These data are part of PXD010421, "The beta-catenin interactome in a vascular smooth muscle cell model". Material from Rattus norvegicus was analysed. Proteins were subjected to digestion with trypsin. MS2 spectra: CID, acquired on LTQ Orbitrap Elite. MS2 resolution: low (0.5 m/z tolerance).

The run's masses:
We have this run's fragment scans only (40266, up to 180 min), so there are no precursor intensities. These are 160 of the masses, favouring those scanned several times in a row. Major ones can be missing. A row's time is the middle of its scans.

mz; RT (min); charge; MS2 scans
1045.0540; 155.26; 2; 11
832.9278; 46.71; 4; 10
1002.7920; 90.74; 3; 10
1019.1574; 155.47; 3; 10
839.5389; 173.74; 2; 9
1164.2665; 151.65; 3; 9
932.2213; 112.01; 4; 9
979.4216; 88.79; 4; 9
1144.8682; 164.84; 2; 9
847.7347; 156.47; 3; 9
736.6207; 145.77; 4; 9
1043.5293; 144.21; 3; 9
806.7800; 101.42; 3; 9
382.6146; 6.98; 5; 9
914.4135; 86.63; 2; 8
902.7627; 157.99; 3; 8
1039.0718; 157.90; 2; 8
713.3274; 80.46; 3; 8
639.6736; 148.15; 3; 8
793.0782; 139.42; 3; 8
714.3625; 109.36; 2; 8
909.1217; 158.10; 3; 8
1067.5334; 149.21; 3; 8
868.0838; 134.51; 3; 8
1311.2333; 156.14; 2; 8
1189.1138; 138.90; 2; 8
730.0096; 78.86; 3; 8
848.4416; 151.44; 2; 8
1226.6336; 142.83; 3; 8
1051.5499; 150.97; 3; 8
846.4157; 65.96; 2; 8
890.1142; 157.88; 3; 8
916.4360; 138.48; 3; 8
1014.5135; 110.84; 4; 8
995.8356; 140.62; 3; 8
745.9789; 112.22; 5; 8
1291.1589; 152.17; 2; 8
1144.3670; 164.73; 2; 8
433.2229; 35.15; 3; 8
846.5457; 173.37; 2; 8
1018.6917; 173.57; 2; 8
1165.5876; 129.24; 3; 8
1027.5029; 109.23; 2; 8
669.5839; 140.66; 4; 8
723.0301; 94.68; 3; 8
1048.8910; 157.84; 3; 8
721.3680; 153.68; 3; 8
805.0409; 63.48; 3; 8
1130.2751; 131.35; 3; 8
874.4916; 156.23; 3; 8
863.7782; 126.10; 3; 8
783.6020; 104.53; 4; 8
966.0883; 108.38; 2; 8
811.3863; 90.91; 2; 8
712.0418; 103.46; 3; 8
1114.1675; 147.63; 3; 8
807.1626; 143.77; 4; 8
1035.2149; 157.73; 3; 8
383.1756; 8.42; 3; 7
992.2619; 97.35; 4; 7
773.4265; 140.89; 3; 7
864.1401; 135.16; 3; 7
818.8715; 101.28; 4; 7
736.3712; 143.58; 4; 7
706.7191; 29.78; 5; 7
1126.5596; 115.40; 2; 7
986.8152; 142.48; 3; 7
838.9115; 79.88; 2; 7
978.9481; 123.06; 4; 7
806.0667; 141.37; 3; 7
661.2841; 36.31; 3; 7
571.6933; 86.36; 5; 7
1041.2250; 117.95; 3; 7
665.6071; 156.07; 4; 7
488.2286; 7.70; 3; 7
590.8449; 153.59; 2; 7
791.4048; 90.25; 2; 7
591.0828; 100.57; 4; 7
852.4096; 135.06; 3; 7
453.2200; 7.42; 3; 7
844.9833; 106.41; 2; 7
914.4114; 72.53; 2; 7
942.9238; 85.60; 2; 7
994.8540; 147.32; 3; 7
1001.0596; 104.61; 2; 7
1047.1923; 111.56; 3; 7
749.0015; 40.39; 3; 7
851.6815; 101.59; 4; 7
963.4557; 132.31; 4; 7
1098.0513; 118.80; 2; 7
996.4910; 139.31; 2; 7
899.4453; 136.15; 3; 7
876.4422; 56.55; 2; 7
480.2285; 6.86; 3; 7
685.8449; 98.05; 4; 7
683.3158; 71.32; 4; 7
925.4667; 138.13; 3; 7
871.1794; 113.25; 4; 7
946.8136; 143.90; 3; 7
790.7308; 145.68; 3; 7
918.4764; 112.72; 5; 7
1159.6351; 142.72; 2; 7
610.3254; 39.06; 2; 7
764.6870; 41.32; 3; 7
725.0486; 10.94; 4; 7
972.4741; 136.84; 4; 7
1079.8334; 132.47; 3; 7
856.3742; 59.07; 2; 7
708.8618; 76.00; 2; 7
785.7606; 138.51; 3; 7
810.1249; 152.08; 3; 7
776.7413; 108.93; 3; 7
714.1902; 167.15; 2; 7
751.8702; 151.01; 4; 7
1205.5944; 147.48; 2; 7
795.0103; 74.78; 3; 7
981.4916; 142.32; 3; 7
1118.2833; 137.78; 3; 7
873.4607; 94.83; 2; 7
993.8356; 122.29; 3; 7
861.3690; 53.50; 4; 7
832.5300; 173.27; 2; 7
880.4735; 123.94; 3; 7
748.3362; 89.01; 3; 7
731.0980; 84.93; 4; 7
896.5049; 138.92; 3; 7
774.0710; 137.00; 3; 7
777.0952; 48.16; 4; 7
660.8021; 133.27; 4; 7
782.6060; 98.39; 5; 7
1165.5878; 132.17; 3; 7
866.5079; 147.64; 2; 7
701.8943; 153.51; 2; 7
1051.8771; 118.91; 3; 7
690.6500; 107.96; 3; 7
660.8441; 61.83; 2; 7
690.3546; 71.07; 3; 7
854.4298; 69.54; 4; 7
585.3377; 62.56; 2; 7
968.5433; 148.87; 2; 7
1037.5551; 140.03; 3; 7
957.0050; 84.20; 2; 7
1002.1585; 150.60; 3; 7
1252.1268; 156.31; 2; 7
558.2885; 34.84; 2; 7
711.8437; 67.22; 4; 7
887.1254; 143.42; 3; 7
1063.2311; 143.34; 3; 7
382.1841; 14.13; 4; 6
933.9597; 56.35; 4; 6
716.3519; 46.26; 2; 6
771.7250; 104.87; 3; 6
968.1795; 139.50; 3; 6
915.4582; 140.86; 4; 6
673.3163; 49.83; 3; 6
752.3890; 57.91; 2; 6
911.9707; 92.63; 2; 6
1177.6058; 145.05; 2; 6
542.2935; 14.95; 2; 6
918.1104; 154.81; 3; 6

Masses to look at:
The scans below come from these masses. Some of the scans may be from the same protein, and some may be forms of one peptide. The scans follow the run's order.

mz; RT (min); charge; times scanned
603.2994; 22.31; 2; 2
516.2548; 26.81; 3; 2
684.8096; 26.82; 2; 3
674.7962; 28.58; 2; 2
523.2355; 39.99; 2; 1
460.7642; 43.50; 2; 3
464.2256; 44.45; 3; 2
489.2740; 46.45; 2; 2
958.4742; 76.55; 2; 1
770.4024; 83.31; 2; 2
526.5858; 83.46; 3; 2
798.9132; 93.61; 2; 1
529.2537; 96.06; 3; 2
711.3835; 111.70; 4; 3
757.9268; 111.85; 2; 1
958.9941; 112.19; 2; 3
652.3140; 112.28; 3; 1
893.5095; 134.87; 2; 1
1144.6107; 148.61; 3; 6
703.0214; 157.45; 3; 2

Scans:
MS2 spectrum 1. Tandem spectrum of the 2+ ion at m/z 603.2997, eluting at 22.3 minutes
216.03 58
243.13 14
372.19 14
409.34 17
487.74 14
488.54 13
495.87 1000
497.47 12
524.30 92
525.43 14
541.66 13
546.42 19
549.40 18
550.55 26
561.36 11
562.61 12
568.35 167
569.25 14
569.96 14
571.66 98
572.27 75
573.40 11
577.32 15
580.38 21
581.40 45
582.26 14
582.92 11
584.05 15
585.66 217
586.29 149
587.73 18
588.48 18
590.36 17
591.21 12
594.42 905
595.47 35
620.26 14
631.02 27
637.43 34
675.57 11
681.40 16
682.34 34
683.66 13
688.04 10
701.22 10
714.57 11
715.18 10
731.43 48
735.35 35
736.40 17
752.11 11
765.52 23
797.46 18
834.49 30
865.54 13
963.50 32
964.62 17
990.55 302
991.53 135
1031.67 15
Best hit: (cam)-GTPQQIDYAR
Confidence in the match: good, 85%
From: Far upstream element-binding protein 1 (Fubp1, Q32PX7)
Fragment ions: b2 216.03, y8^2 495.87, y4 524.30, y4 isotope 525.43, p-H2O^2 594.42, y5 637.43, b6 682.34, y6 765.52, y8 990.55, y8 isotope 991.53

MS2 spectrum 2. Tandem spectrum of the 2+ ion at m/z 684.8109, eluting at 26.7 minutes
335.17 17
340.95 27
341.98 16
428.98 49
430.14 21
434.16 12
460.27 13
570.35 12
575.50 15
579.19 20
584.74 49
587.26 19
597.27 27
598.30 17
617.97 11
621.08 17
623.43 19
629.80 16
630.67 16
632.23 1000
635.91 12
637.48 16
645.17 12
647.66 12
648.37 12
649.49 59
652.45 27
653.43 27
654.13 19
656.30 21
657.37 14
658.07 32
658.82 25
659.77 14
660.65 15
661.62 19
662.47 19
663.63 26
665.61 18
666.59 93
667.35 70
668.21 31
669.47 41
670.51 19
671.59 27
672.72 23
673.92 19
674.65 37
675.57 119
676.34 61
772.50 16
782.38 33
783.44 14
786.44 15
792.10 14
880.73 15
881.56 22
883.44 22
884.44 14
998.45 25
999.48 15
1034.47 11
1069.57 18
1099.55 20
Best hit: AEVADTGQYVC(cam)R
Confidence in the match: good, 90%
From: Hemicentin 1 (Hmcn1, F1M4Q3)
Fragment ions: y4-H2O 579.19, y10^2 584.74, y4 597.27, y11^2 649.49, p-H2O^2 675.57, y6 782.38, y6 isotope 783.44, y7 883.44, y7 isotope 884.44, y8 998.45, y8 isotope 999.48

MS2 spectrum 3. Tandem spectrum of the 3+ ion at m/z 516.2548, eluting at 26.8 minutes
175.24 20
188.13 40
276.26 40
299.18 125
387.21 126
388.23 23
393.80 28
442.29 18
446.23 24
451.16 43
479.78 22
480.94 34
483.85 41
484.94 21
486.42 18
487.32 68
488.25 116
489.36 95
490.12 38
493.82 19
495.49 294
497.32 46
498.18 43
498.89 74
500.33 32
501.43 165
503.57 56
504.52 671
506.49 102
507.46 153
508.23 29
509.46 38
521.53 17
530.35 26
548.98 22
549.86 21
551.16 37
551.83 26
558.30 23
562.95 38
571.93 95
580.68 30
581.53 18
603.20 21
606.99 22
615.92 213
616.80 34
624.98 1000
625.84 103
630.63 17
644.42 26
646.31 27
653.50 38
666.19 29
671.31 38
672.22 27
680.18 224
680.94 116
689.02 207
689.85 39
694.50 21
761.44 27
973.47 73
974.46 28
Best hit: (cam)-IQFKPDDGTTPDR
Confidence in the match: fair, 80%
From: Far upstream element-binding protein 1 (Fubp1, Q32PX7), if the peptide is right
Fragment ions: y1 175.24, b2 299.18, y3 387.21, y3 isotope 388.23, b6^2 393.80, b3 446.23, b8^2 479.78, y9^2 487.32, y4 488.25, b9^2 530.35, b10-H2O^2 571.93, y11-H2O^2 615.92, y11^2 624.98, y6 646.31, b5 671.31, y12-H2O^2 or y12-NH3^2 680.18, y12^2 689.02, y7 761.44, y9 973.47, y9 isotope 974.46

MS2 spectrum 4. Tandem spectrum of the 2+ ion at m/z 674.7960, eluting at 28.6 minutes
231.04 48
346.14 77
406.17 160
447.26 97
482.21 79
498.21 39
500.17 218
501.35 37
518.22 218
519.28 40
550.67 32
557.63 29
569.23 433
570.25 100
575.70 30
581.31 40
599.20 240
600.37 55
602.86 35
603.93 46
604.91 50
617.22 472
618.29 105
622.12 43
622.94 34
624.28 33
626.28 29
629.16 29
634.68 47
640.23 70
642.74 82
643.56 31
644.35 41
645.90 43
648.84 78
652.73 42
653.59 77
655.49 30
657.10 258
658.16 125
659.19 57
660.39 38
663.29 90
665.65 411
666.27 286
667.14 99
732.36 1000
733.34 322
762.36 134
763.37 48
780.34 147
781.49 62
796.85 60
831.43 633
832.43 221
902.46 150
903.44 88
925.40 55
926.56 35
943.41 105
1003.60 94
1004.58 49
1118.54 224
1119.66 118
Best hit: TEDTGIYYC(cam)AR
Confidence in the match: firm, 99%
From: Ig-like domain-containing protein (Ighv3-72l1, D4ACR1)
Fragment ions: b2 231.04, b3 346.14, y3 406.17, b4 447.26, y4 569.23, y4 isotope 570.25, b6-H2O 599.20, b6-H2O isotope 600.37, b6 617.22, b6 isotope 618.29, y10^2 624.28, p-H2O^2 665.65, y5 732.36, y5 isotope 733.34, b7-H2O 762.36, b7-H2O isotope 763.37, b7 780.34, b7 isotope 781.49, y7 902.46, y7 isotope 903.44, b8-H2O 925.40, b8-H2O isotope 926.56, b8 943.41, y8 1003.60, y8 isotope 1004.58, y9 1118.54, y9 isotope 1119.66

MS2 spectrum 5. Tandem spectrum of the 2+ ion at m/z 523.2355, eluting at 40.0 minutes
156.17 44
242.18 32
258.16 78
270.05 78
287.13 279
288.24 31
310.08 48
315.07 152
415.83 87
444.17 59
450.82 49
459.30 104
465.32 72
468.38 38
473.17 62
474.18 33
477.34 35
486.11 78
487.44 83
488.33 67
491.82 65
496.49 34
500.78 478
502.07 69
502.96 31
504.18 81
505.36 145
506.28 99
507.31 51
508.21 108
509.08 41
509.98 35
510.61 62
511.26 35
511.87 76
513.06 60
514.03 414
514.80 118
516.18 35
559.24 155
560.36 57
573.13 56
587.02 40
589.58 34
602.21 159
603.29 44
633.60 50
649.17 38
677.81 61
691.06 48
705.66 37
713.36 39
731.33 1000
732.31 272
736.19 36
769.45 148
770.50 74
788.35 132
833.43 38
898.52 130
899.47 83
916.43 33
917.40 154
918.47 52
Best hit: (cam)-AWEEYYK
Confidence in the match: fair, 75%
From: Far upstream element-binding protein 1 (Fubp1, Q32PX7) (or a close relative), if the peptide is right
Fragment ions: a2 287.13, y2 310.08, b2 315.07, b3 444.17, y6^2 459.30, y3 473.17, p-H2O^2 514.03, b4 573.13, y4 602.21, y4 isotope 603.29, y5-H2O 713.36, y5 731.33, y5 isotope 732.31, b5 736.19, y6 917.40, y6 isotope 918.47

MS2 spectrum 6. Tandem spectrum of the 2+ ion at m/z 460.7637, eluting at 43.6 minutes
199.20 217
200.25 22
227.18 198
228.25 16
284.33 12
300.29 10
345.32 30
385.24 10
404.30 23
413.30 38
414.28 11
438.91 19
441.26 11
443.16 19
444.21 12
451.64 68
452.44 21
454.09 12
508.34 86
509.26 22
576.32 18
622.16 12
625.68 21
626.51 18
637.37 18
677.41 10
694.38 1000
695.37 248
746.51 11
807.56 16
Best hit: LIGEYGLR
Confidence in the match: firm, 99%
From: Small ribosomal subunit protein uS4 (Rps9, P29314)
Fragment ions: a2 199.20, b2 227.18, y3 345.32, y7^2 404.30, b4 413.30, b4 isotope 414.28, y4 508.34, y4 isotope 509.26, b5 576.32, y6 694.38, y6 isotope 695.37

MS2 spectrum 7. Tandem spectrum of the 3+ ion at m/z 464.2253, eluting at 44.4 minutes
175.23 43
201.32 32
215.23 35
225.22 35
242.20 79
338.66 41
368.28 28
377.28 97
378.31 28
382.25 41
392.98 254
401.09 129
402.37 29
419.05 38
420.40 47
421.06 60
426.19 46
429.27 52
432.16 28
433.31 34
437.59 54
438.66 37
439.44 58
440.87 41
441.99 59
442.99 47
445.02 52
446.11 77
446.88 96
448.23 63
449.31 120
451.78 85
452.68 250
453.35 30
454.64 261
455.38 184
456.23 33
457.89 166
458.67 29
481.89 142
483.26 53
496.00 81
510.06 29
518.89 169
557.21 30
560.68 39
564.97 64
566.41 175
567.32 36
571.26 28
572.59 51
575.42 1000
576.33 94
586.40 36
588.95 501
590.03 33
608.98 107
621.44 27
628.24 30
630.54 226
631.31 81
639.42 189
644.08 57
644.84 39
Best hit: IQIAPDSGGLPER plus a calcium ion in place of two protons (+37.947 Da), site not determined
Confidence in the match: good, 90%
From: Far upstream element-binding protein 1 (Fubp1, Q32PX7)
Fragment ions: y1 175.23, b2 242.20, y3 401.09, b10^2 496.00, y10^2 518.89, y11-H2O^2 566.41, y5 571.26, y11^2 575.42, b12^2 608.98, y6 628.24, y12^2 639.42

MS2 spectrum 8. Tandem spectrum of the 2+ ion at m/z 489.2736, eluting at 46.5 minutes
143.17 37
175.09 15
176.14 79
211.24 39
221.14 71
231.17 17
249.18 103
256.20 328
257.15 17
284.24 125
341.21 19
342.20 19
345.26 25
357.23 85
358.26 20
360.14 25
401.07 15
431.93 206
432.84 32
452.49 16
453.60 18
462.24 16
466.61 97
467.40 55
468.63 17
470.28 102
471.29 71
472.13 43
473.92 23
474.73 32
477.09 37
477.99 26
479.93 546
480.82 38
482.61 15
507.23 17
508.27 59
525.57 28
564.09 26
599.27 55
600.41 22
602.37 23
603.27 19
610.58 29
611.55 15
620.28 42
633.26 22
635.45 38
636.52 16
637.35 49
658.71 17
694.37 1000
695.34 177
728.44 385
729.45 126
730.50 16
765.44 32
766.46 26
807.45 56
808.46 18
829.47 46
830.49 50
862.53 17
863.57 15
Best hit: FTEEIPLK isolated at M+1
Confidence in the match: good, 85%
From: Insulin-like growth factor 2, binding protein 3 (Igf2bp3, A6K0K4)
Fragment ions: a2 221.14, b2 249.18, y3 357.23, y3 isotope 358.26, b3-H2O 360.14, y4 470.28, p-H2O^2 479.93, b4 507.23, b5-H2O 602.37, b5 620.28, y6 728.44, y6 isotope 729.45, y7 829.47, b7 830.49

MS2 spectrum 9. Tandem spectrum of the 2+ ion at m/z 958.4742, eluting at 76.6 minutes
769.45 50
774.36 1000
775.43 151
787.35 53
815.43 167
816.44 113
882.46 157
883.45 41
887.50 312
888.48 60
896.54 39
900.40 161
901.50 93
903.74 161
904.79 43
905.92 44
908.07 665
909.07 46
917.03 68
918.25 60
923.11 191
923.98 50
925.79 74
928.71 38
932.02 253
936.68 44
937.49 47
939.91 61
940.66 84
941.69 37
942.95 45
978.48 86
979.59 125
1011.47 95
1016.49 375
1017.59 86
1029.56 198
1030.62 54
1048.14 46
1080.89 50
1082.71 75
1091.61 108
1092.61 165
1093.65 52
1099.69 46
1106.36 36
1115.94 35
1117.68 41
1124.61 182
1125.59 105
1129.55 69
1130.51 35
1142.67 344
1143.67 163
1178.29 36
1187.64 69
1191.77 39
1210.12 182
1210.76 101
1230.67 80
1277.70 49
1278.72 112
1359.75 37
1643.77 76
Best hit: DTVQLETLELPQDC(cam)VR
Confidence in the match: good, 90%
From: peptidylprolyl isomerase (Fkbp10, Q5U2V1)
Fragment ions: b7-H2O 769.45, y6 774.36, y6 isotope 775.43, b7 787.35, b8-H2O 882.46, y7 887.50, y7 isotope 888.48, b8 900.40, b8 isotope 901.50, b9-H2O 1011.47, y8 1016.49, y8 isotope 1017.59, b9 1029.56, b9 isotope 1030.62, b10-H2O 1124.61, y9 1129.55, y9 isotope 1130.51, b10 1142.67, b10 isotope 1143.67, y10 1230.67, y11 1359.75

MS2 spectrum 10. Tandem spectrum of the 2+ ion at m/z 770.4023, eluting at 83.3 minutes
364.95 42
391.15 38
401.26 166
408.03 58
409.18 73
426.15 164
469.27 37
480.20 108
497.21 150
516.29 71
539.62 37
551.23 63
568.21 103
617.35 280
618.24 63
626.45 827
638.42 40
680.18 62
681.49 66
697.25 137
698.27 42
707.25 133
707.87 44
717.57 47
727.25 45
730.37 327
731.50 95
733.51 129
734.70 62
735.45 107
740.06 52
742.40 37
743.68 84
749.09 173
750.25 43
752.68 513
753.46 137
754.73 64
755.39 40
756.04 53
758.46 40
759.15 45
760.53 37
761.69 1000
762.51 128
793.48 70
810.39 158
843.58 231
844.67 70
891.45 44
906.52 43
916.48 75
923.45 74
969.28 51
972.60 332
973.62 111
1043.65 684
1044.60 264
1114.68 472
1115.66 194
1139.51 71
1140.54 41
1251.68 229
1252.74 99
Best hit: C(cam)QHAAEIITDLLR
Confidence in the match: firm, 99%
From: Far upstream element-binding protein 1 (Fubp1, Q32PX7)
Fragment ions: y3 401.26, b3-NH3 409.18, b3 426.15, a4 469.27, b4-NH3 480.20, b4 497.21, y4 516.29, b5-NH3 551.23, b5 568.21, y5 617.35, y5 isotope 618.24, y11^2 626.45, b6-NH3 680.18, b6 697.25, b6 isotope 698.27, y6 730.37, y6 isotope 731.50, p-H2O^2 761.69, b7-NH3 793.48, b7 810.39, y7 843.58, y7 isotope 844.67, b8-NH3 906.52, b8 923.45, y8 972.60, y8 isotope 973.62, y9 1043.65, y9 isotope 1044.60, y10 1114.68, y10 isotope 1115.66, b10 1139.51, b10 isotope 1140.54, y11 1251.68, y11 isotope 1252.74

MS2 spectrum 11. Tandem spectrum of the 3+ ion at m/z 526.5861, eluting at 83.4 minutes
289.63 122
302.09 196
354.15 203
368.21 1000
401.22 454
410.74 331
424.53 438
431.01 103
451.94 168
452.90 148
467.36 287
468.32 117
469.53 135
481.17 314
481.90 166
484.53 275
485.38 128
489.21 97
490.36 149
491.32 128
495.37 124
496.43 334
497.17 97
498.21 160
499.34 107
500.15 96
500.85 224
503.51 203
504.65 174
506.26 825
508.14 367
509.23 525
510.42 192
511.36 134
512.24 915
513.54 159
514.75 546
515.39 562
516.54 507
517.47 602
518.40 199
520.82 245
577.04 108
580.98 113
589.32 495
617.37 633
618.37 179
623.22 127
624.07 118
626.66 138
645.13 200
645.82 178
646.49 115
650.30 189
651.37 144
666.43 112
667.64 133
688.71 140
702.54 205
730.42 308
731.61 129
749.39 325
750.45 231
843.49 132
Compared with scan 10, this peptide measures about 37.95 Da heavier. Recurring here: that scan's b4, y3, y5, y6 and y7.
Best hit: C(cam)QHAAEIITDLLR and a calcium ion in place of two protons (+37.947 Da), position not fixed by the fragments
Confidence in the match: good, 90%
From: Far upstream element-binding protein 1 (Fubp1, Q32PX7)
Fragment ions: b6^2 368.21, y3 401.22, b7^2 424.53, b8^2 481.17, b4 497.17, y8^2 506.26, p-H2O^3 520.82, y10^2 577.04, b10^2 589.32, y5 617.37, y5 isotope 618.37, b11^2 or y11^2 645.82, b12^2 702.54, y6 730.42, y6 isotope 731.61, y7 843.49

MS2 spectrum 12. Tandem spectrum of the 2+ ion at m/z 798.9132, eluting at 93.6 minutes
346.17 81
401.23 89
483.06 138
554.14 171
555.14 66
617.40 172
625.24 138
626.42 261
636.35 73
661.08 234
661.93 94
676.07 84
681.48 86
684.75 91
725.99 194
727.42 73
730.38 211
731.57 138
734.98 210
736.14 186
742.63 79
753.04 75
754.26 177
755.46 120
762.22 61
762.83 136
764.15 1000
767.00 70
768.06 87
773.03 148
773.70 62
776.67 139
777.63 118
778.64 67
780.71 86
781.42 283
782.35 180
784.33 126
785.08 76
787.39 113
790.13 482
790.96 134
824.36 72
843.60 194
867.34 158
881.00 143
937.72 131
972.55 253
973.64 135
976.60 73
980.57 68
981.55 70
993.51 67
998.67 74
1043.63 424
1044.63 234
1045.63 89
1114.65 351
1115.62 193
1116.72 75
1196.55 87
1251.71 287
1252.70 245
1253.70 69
Relative to scan 10, this peptide measures about 57.02 Da heavier. Shared peaks include that scan's y5, y6, y7, y8, y9, y10, y11 and y11^2. Moved by the same mass: that scan's b3 to 483.06, b4 to 554.14, b5 to 625.24, b6 to 754.26, b7 to 867.34.
Best hit: (cam)-C(cam)QHAAEIITDLLR
Confidence in the match: fair, 70%
From: Far upstream element-binding protein 1 (Fubp1, Q32PX7), if the peptide is right
Fragment ions: b2 346.17, y3 401.23, b3 483.06, b4 554.14, b4 isotope 555.14, y5 617.40, b5 625.24, y11^2 626.42, y6 730.38, b6 754.26, p-H2O^2 790.13, y7 843.60, b7 867.34, y8 972.55, y8 isotope 973.64, b8 980.57, y9 1043.63, y9 isotope 1044.63, y10 1114.65, y10 isotope 1115.62, b10 1196.55, y11 1251.71, y11 isotope 1252.70

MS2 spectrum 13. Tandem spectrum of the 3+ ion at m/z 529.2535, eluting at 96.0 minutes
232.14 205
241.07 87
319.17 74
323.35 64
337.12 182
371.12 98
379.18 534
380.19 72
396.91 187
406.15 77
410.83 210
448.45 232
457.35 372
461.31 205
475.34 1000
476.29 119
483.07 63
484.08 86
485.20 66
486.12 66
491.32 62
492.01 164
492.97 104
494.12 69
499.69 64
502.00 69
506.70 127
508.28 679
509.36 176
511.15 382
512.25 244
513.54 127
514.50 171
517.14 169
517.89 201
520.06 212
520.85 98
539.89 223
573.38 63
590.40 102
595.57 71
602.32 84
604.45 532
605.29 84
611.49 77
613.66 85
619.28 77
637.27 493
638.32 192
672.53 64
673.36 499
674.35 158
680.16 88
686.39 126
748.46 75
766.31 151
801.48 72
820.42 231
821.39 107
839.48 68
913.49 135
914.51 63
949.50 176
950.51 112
Best hit: FFH(cam)LAFEEEFGR
Confidence in the match: tentative, 50%
Next best: (cam)-FFHLAFEEEFGR [speculative, 25%]
From: Eukaryotic translation initiation factor 3 subunit I (Eif3i, B0BNA7), if the peptide is right
Fragment ions for the leading candidate: y2 232.14, y5^2 319.17, b5^2 337.12, y3 379.18, y3 isotope 380.19, b6^2 410.83, y7^2 457.35, a3 461.31, b7^2 475.34, y4-NH3 491.32, y4 508.28, y4 isotope 509.36, b8^2 539.89, b4 602.32, b9^2 604.45, y5-H2O 619.28, y5 637.27, y5 isotope 638.32, b5 673.36, b5 isotope 674.35, y6 766.31, b6 820.42, b6 isotope 821.39, y7 913.49, y7 isotope 914.51, b7 949.50, b7 isotope 950.51

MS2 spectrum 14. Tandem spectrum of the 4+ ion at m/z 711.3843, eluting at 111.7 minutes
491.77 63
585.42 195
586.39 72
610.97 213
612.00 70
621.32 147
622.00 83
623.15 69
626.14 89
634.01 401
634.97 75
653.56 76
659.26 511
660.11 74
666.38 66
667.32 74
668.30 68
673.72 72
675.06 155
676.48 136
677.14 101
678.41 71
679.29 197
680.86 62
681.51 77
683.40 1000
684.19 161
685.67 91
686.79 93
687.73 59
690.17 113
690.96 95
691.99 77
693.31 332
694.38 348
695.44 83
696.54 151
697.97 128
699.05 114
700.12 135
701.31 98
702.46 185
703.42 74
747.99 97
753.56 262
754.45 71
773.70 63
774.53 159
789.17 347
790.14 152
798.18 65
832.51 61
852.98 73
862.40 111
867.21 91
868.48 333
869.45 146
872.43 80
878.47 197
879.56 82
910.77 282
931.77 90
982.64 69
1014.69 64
Best hit: IPGSAVLIFDVHVIDFHNPADPVEIK
Confidence in the match: firm, 99%
From: peptidylprolyl isomerase (Fkbp10, Q5U2V1)
Fragment ions: y5 585.42, y5 isotope 586.39, y11^2 634.01, b18^3 659.26, b13^2 675.06, y6-NH3 683.40, y13^2 747.99, b15^2 789.17, b16^2 862.40, y8 868.48, y8 isotope 869.45, y25^3 910.77, y9 982.64

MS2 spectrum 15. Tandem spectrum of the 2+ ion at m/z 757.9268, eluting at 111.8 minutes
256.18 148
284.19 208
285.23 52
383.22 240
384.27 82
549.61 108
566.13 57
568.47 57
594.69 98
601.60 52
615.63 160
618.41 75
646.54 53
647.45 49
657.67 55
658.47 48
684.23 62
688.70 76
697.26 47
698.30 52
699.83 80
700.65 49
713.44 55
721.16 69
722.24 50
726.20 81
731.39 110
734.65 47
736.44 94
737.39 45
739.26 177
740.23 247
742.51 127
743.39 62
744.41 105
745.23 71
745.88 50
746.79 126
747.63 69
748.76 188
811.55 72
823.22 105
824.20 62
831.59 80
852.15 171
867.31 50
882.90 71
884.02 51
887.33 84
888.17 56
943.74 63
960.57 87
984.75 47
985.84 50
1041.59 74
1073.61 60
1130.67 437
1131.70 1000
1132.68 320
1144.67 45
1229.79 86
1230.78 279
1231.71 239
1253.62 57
Best hit: (cam)-LLSALEDLEVLSR
Confidence in the match: speculative, 35%
From: Mediator of RNA polymerase II transcription subunit 4 (Med4, Q561Q8), if the peptide is right
Fragment ions: a2 256.18, b2 284.19, p-H2O^2 748.76, y7 831.59, y8 960.57, b9 1041.59, y9 1073.61, y10 1144.67, b11 1253.62

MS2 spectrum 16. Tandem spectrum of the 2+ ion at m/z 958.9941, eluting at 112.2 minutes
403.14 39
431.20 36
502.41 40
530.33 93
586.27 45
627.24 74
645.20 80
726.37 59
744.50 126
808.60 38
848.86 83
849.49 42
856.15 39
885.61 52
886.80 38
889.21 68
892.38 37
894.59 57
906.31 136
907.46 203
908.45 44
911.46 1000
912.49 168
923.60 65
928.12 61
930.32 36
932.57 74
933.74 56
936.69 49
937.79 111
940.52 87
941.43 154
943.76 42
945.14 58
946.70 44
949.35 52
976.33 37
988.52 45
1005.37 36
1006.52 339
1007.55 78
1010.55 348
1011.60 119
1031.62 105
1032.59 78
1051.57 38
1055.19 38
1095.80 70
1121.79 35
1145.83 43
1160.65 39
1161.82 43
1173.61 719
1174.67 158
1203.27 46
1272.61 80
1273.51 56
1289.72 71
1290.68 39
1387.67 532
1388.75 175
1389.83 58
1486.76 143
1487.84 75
Best hit: YGPIVDVYVPLDFYTR
Confidence in the match: firm, 99%
From: Serine and arginine rich splicing factor 10 (Srsf10, A0A8I6A795)
Fragment ions: a4 403.14, b4 431.20, a5 502.41, b5 530.33, y4 586.27, b6-H2O 627.24, b6 645.20, b7-H2O 726.37, b7 744.50, y14^2 848.86, b8 907.46, b8 isotope 908.45, y7 911.46, y7 isotope 912.49, b9-H2O 988.52, b9 1006.52, b9 isotope 1007.55, y8 1010.55, y8 isotope 1011.60, y9 1173.61, y9 isotope 1174.67, y10 1272.61, y10 isotope 1273.51, y11 1387.67, y11 isotope 1388.75, y12 1486.76, y12 isotope 1487.84

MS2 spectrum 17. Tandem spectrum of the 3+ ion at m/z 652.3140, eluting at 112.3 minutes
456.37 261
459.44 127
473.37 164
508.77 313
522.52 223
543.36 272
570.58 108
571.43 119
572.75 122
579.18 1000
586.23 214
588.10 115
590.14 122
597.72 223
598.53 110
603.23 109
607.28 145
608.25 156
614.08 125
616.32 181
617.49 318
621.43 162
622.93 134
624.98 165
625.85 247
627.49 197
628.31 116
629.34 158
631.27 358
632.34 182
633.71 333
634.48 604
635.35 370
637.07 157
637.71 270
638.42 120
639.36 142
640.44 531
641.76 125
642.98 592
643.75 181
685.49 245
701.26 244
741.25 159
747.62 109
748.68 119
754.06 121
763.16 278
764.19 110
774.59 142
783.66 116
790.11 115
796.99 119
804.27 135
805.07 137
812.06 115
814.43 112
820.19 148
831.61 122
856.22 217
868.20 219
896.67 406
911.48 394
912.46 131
Best hit: YGPIVDVYVPLDFYTR with a calcium ion in place of two protons (+37.947 Da); the site is not settled
Confidence in the match: good, 90%
From: Serine and arginine rich splicing factor 10 (Srsf10, A0A8I6A795)
Fragment ions: b8^2 473.37, b10^2 571.43, y4 586.23, y10^2 637.07, b12^2 685.49, y5 701.26, y6 814.43, y15^2 896.67, y7 911.48, y7 isotope 912.46

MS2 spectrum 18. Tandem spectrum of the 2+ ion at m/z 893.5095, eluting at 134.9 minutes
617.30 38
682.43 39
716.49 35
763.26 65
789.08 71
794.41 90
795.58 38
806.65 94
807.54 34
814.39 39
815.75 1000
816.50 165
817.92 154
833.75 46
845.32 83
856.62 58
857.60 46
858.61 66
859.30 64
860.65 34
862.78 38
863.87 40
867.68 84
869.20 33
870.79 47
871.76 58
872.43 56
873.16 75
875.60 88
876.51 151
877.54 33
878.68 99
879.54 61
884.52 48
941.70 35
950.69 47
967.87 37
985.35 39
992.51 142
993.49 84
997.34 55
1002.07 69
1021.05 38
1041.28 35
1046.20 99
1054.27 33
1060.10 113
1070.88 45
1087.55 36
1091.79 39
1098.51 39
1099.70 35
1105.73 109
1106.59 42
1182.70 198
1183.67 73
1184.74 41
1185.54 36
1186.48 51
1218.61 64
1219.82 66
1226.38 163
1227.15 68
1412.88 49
Best hit: GVPGSAVLLFEVELISR
Confidence in the match: good, 90%
From: peptidylprolyl isomerase (Fkbp10, Q5U2V1)
Fragment ions: y5 617.30, y6 716.49, b9 794.41, b9 isotope 795.58, y15-H2O^2 806.65, y15^2 815.75, y7 845.32, b10 941.70, y8 992.51, y8 isotope 993.49, y9-H2O 1087.55, y9 1105.73, y9 isotope 1106.59, y10 1218.61

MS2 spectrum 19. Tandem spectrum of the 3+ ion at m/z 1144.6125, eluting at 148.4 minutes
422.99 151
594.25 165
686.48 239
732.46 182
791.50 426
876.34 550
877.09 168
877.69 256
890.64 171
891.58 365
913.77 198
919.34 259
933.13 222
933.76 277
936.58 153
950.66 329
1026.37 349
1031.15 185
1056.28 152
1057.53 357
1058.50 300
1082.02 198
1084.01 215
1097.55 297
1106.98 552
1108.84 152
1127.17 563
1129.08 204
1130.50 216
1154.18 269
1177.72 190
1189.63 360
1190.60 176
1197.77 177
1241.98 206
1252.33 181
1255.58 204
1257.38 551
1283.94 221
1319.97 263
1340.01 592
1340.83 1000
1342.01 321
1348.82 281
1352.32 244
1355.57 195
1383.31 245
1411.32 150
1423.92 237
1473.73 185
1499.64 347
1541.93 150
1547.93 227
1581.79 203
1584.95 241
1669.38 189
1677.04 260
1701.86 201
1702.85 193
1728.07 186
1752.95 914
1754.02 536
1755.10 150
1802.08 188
Best hit: unidentified

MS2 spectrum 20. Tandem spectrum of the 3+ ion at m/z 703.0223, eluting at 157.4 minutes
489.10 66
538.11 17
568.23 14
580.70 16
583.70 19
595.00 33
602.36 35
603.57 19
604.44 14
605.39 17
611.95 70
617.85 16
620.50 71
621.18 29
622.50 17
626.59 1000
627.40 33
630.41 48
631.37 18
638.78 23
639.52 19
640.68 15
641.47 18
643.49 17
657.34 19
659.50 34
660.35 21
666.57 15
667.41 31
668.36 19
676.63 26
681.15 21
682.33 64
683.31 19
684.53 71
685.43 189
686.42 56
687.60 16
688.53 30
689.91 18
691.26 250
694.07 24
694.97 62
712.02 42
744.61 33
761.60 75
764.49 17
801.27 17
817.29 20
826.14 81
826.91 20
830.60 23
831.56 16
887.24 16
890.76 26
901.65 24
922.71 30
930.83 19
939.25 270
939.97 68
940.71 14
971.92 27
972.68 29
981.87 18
Best hit: ETPEEVAAEVLAEVITAAVK, carrying a calcium ion in place of two protons (+37.947 Da) at an undetermined site
Confidence in the match: good, 90%
From: A-kinase anchor protein 8 (Akap8, Q63014)
Fragment ions: y6 602.36, b6 685.43, b6 isotope 686.42, y14^2 712.02, y15^2 761.60, y16^2 826.14, y8 830.60, y9 901.65, y18^2 939.25

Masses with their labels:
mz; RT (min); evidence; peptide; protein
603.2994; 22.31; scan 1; (cam)-GTPQQIDYAR; Fubp1
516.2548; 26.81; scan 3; (cam)-IQFKPDDGTTPDR (uncertain); Fubp1, if the peptide is right
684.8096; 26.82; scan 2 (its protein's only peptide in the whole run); AEVADTGQYVC(cam)R; Hmcn1 (rests on one peptide)
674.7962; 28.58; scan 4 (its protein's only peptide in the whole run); TEDTGIYYC(cam)AR; Ighv3-72l1 (rests on one peptide)
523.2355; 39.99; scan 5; (cam)-AWEEYYK (uncertain); Fubp1 (or a close relative), if the peptide is right
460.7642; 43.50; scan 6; LIGEYGLR; Rps9
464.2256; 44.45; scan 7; IQIAPDSGGLPER and a calcium ion in place of two protons (+37.947 Da), position not fixed by the fragments; Fubp1
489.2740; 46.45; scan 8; FTEEIPLK isolated at M+1; Igf2bp3
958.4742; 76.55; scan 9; DTVQLETLELPQDC(cam)VR; Fkbp10
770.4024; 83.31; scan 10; C(cam)QHAAEIITDLLR; Fubp1
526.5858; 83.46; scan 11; C(cam)QHAAEIITDLLR with a calcium ion in place of two protons (+37.947 Da) (unlocalised); Fubp1
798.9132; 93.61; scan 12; (cam)-C(cam)QHAAEIITDLLR (uncertain); Fubp1, if the peptide is right
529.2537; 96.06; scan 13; FFH(cam)LAFEEEFGR (only a guess); Eif3i, if the peptide is right
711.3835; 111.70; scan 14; IPGSAVLIFDVHVIDFHNPADPVEIK; Fkbp10
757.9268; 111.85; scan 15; (cam)-LLSALEDLEVLSR (only a guess); Med4, if the peptide is right
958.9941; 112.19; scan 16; YGPIVDVYVPLDFYTR; Srsf10
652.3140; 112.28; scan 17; YGPIVDVYVPLDFYTR plus a calcium ion in place of two protons (+37.947 Da), site not determined; Srsf10
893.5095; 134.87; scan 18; GVPGSAVLLFEVELISR; Fkbp10
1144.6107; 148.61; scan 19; unknown; -
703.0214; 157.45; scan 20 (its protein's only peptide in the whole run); ETPEEVAAEVLAEVITAAVK and a calcium ion in place of two protons (+37.947 Da), position not fixed by the fragments; Akap8 (rests on one peptide)

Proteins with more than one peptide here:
- Scans 1, 7, 10 and 11: 3 peptides of Far upstream element-binding protein 1 (Fubp1, Q32PX7). These scans cover residues 129-141, 327-339 and 426-435 of its 639 residues. Scans 3, 5 and 12 may belong here too.
- Scans 9, 14 and 18: 3 peptides of peptidylprolyl isomerase (Fkbp10, Q5U2V1). These scans cover residues 271-286, 363-388 and 474-490 of its 587 residues.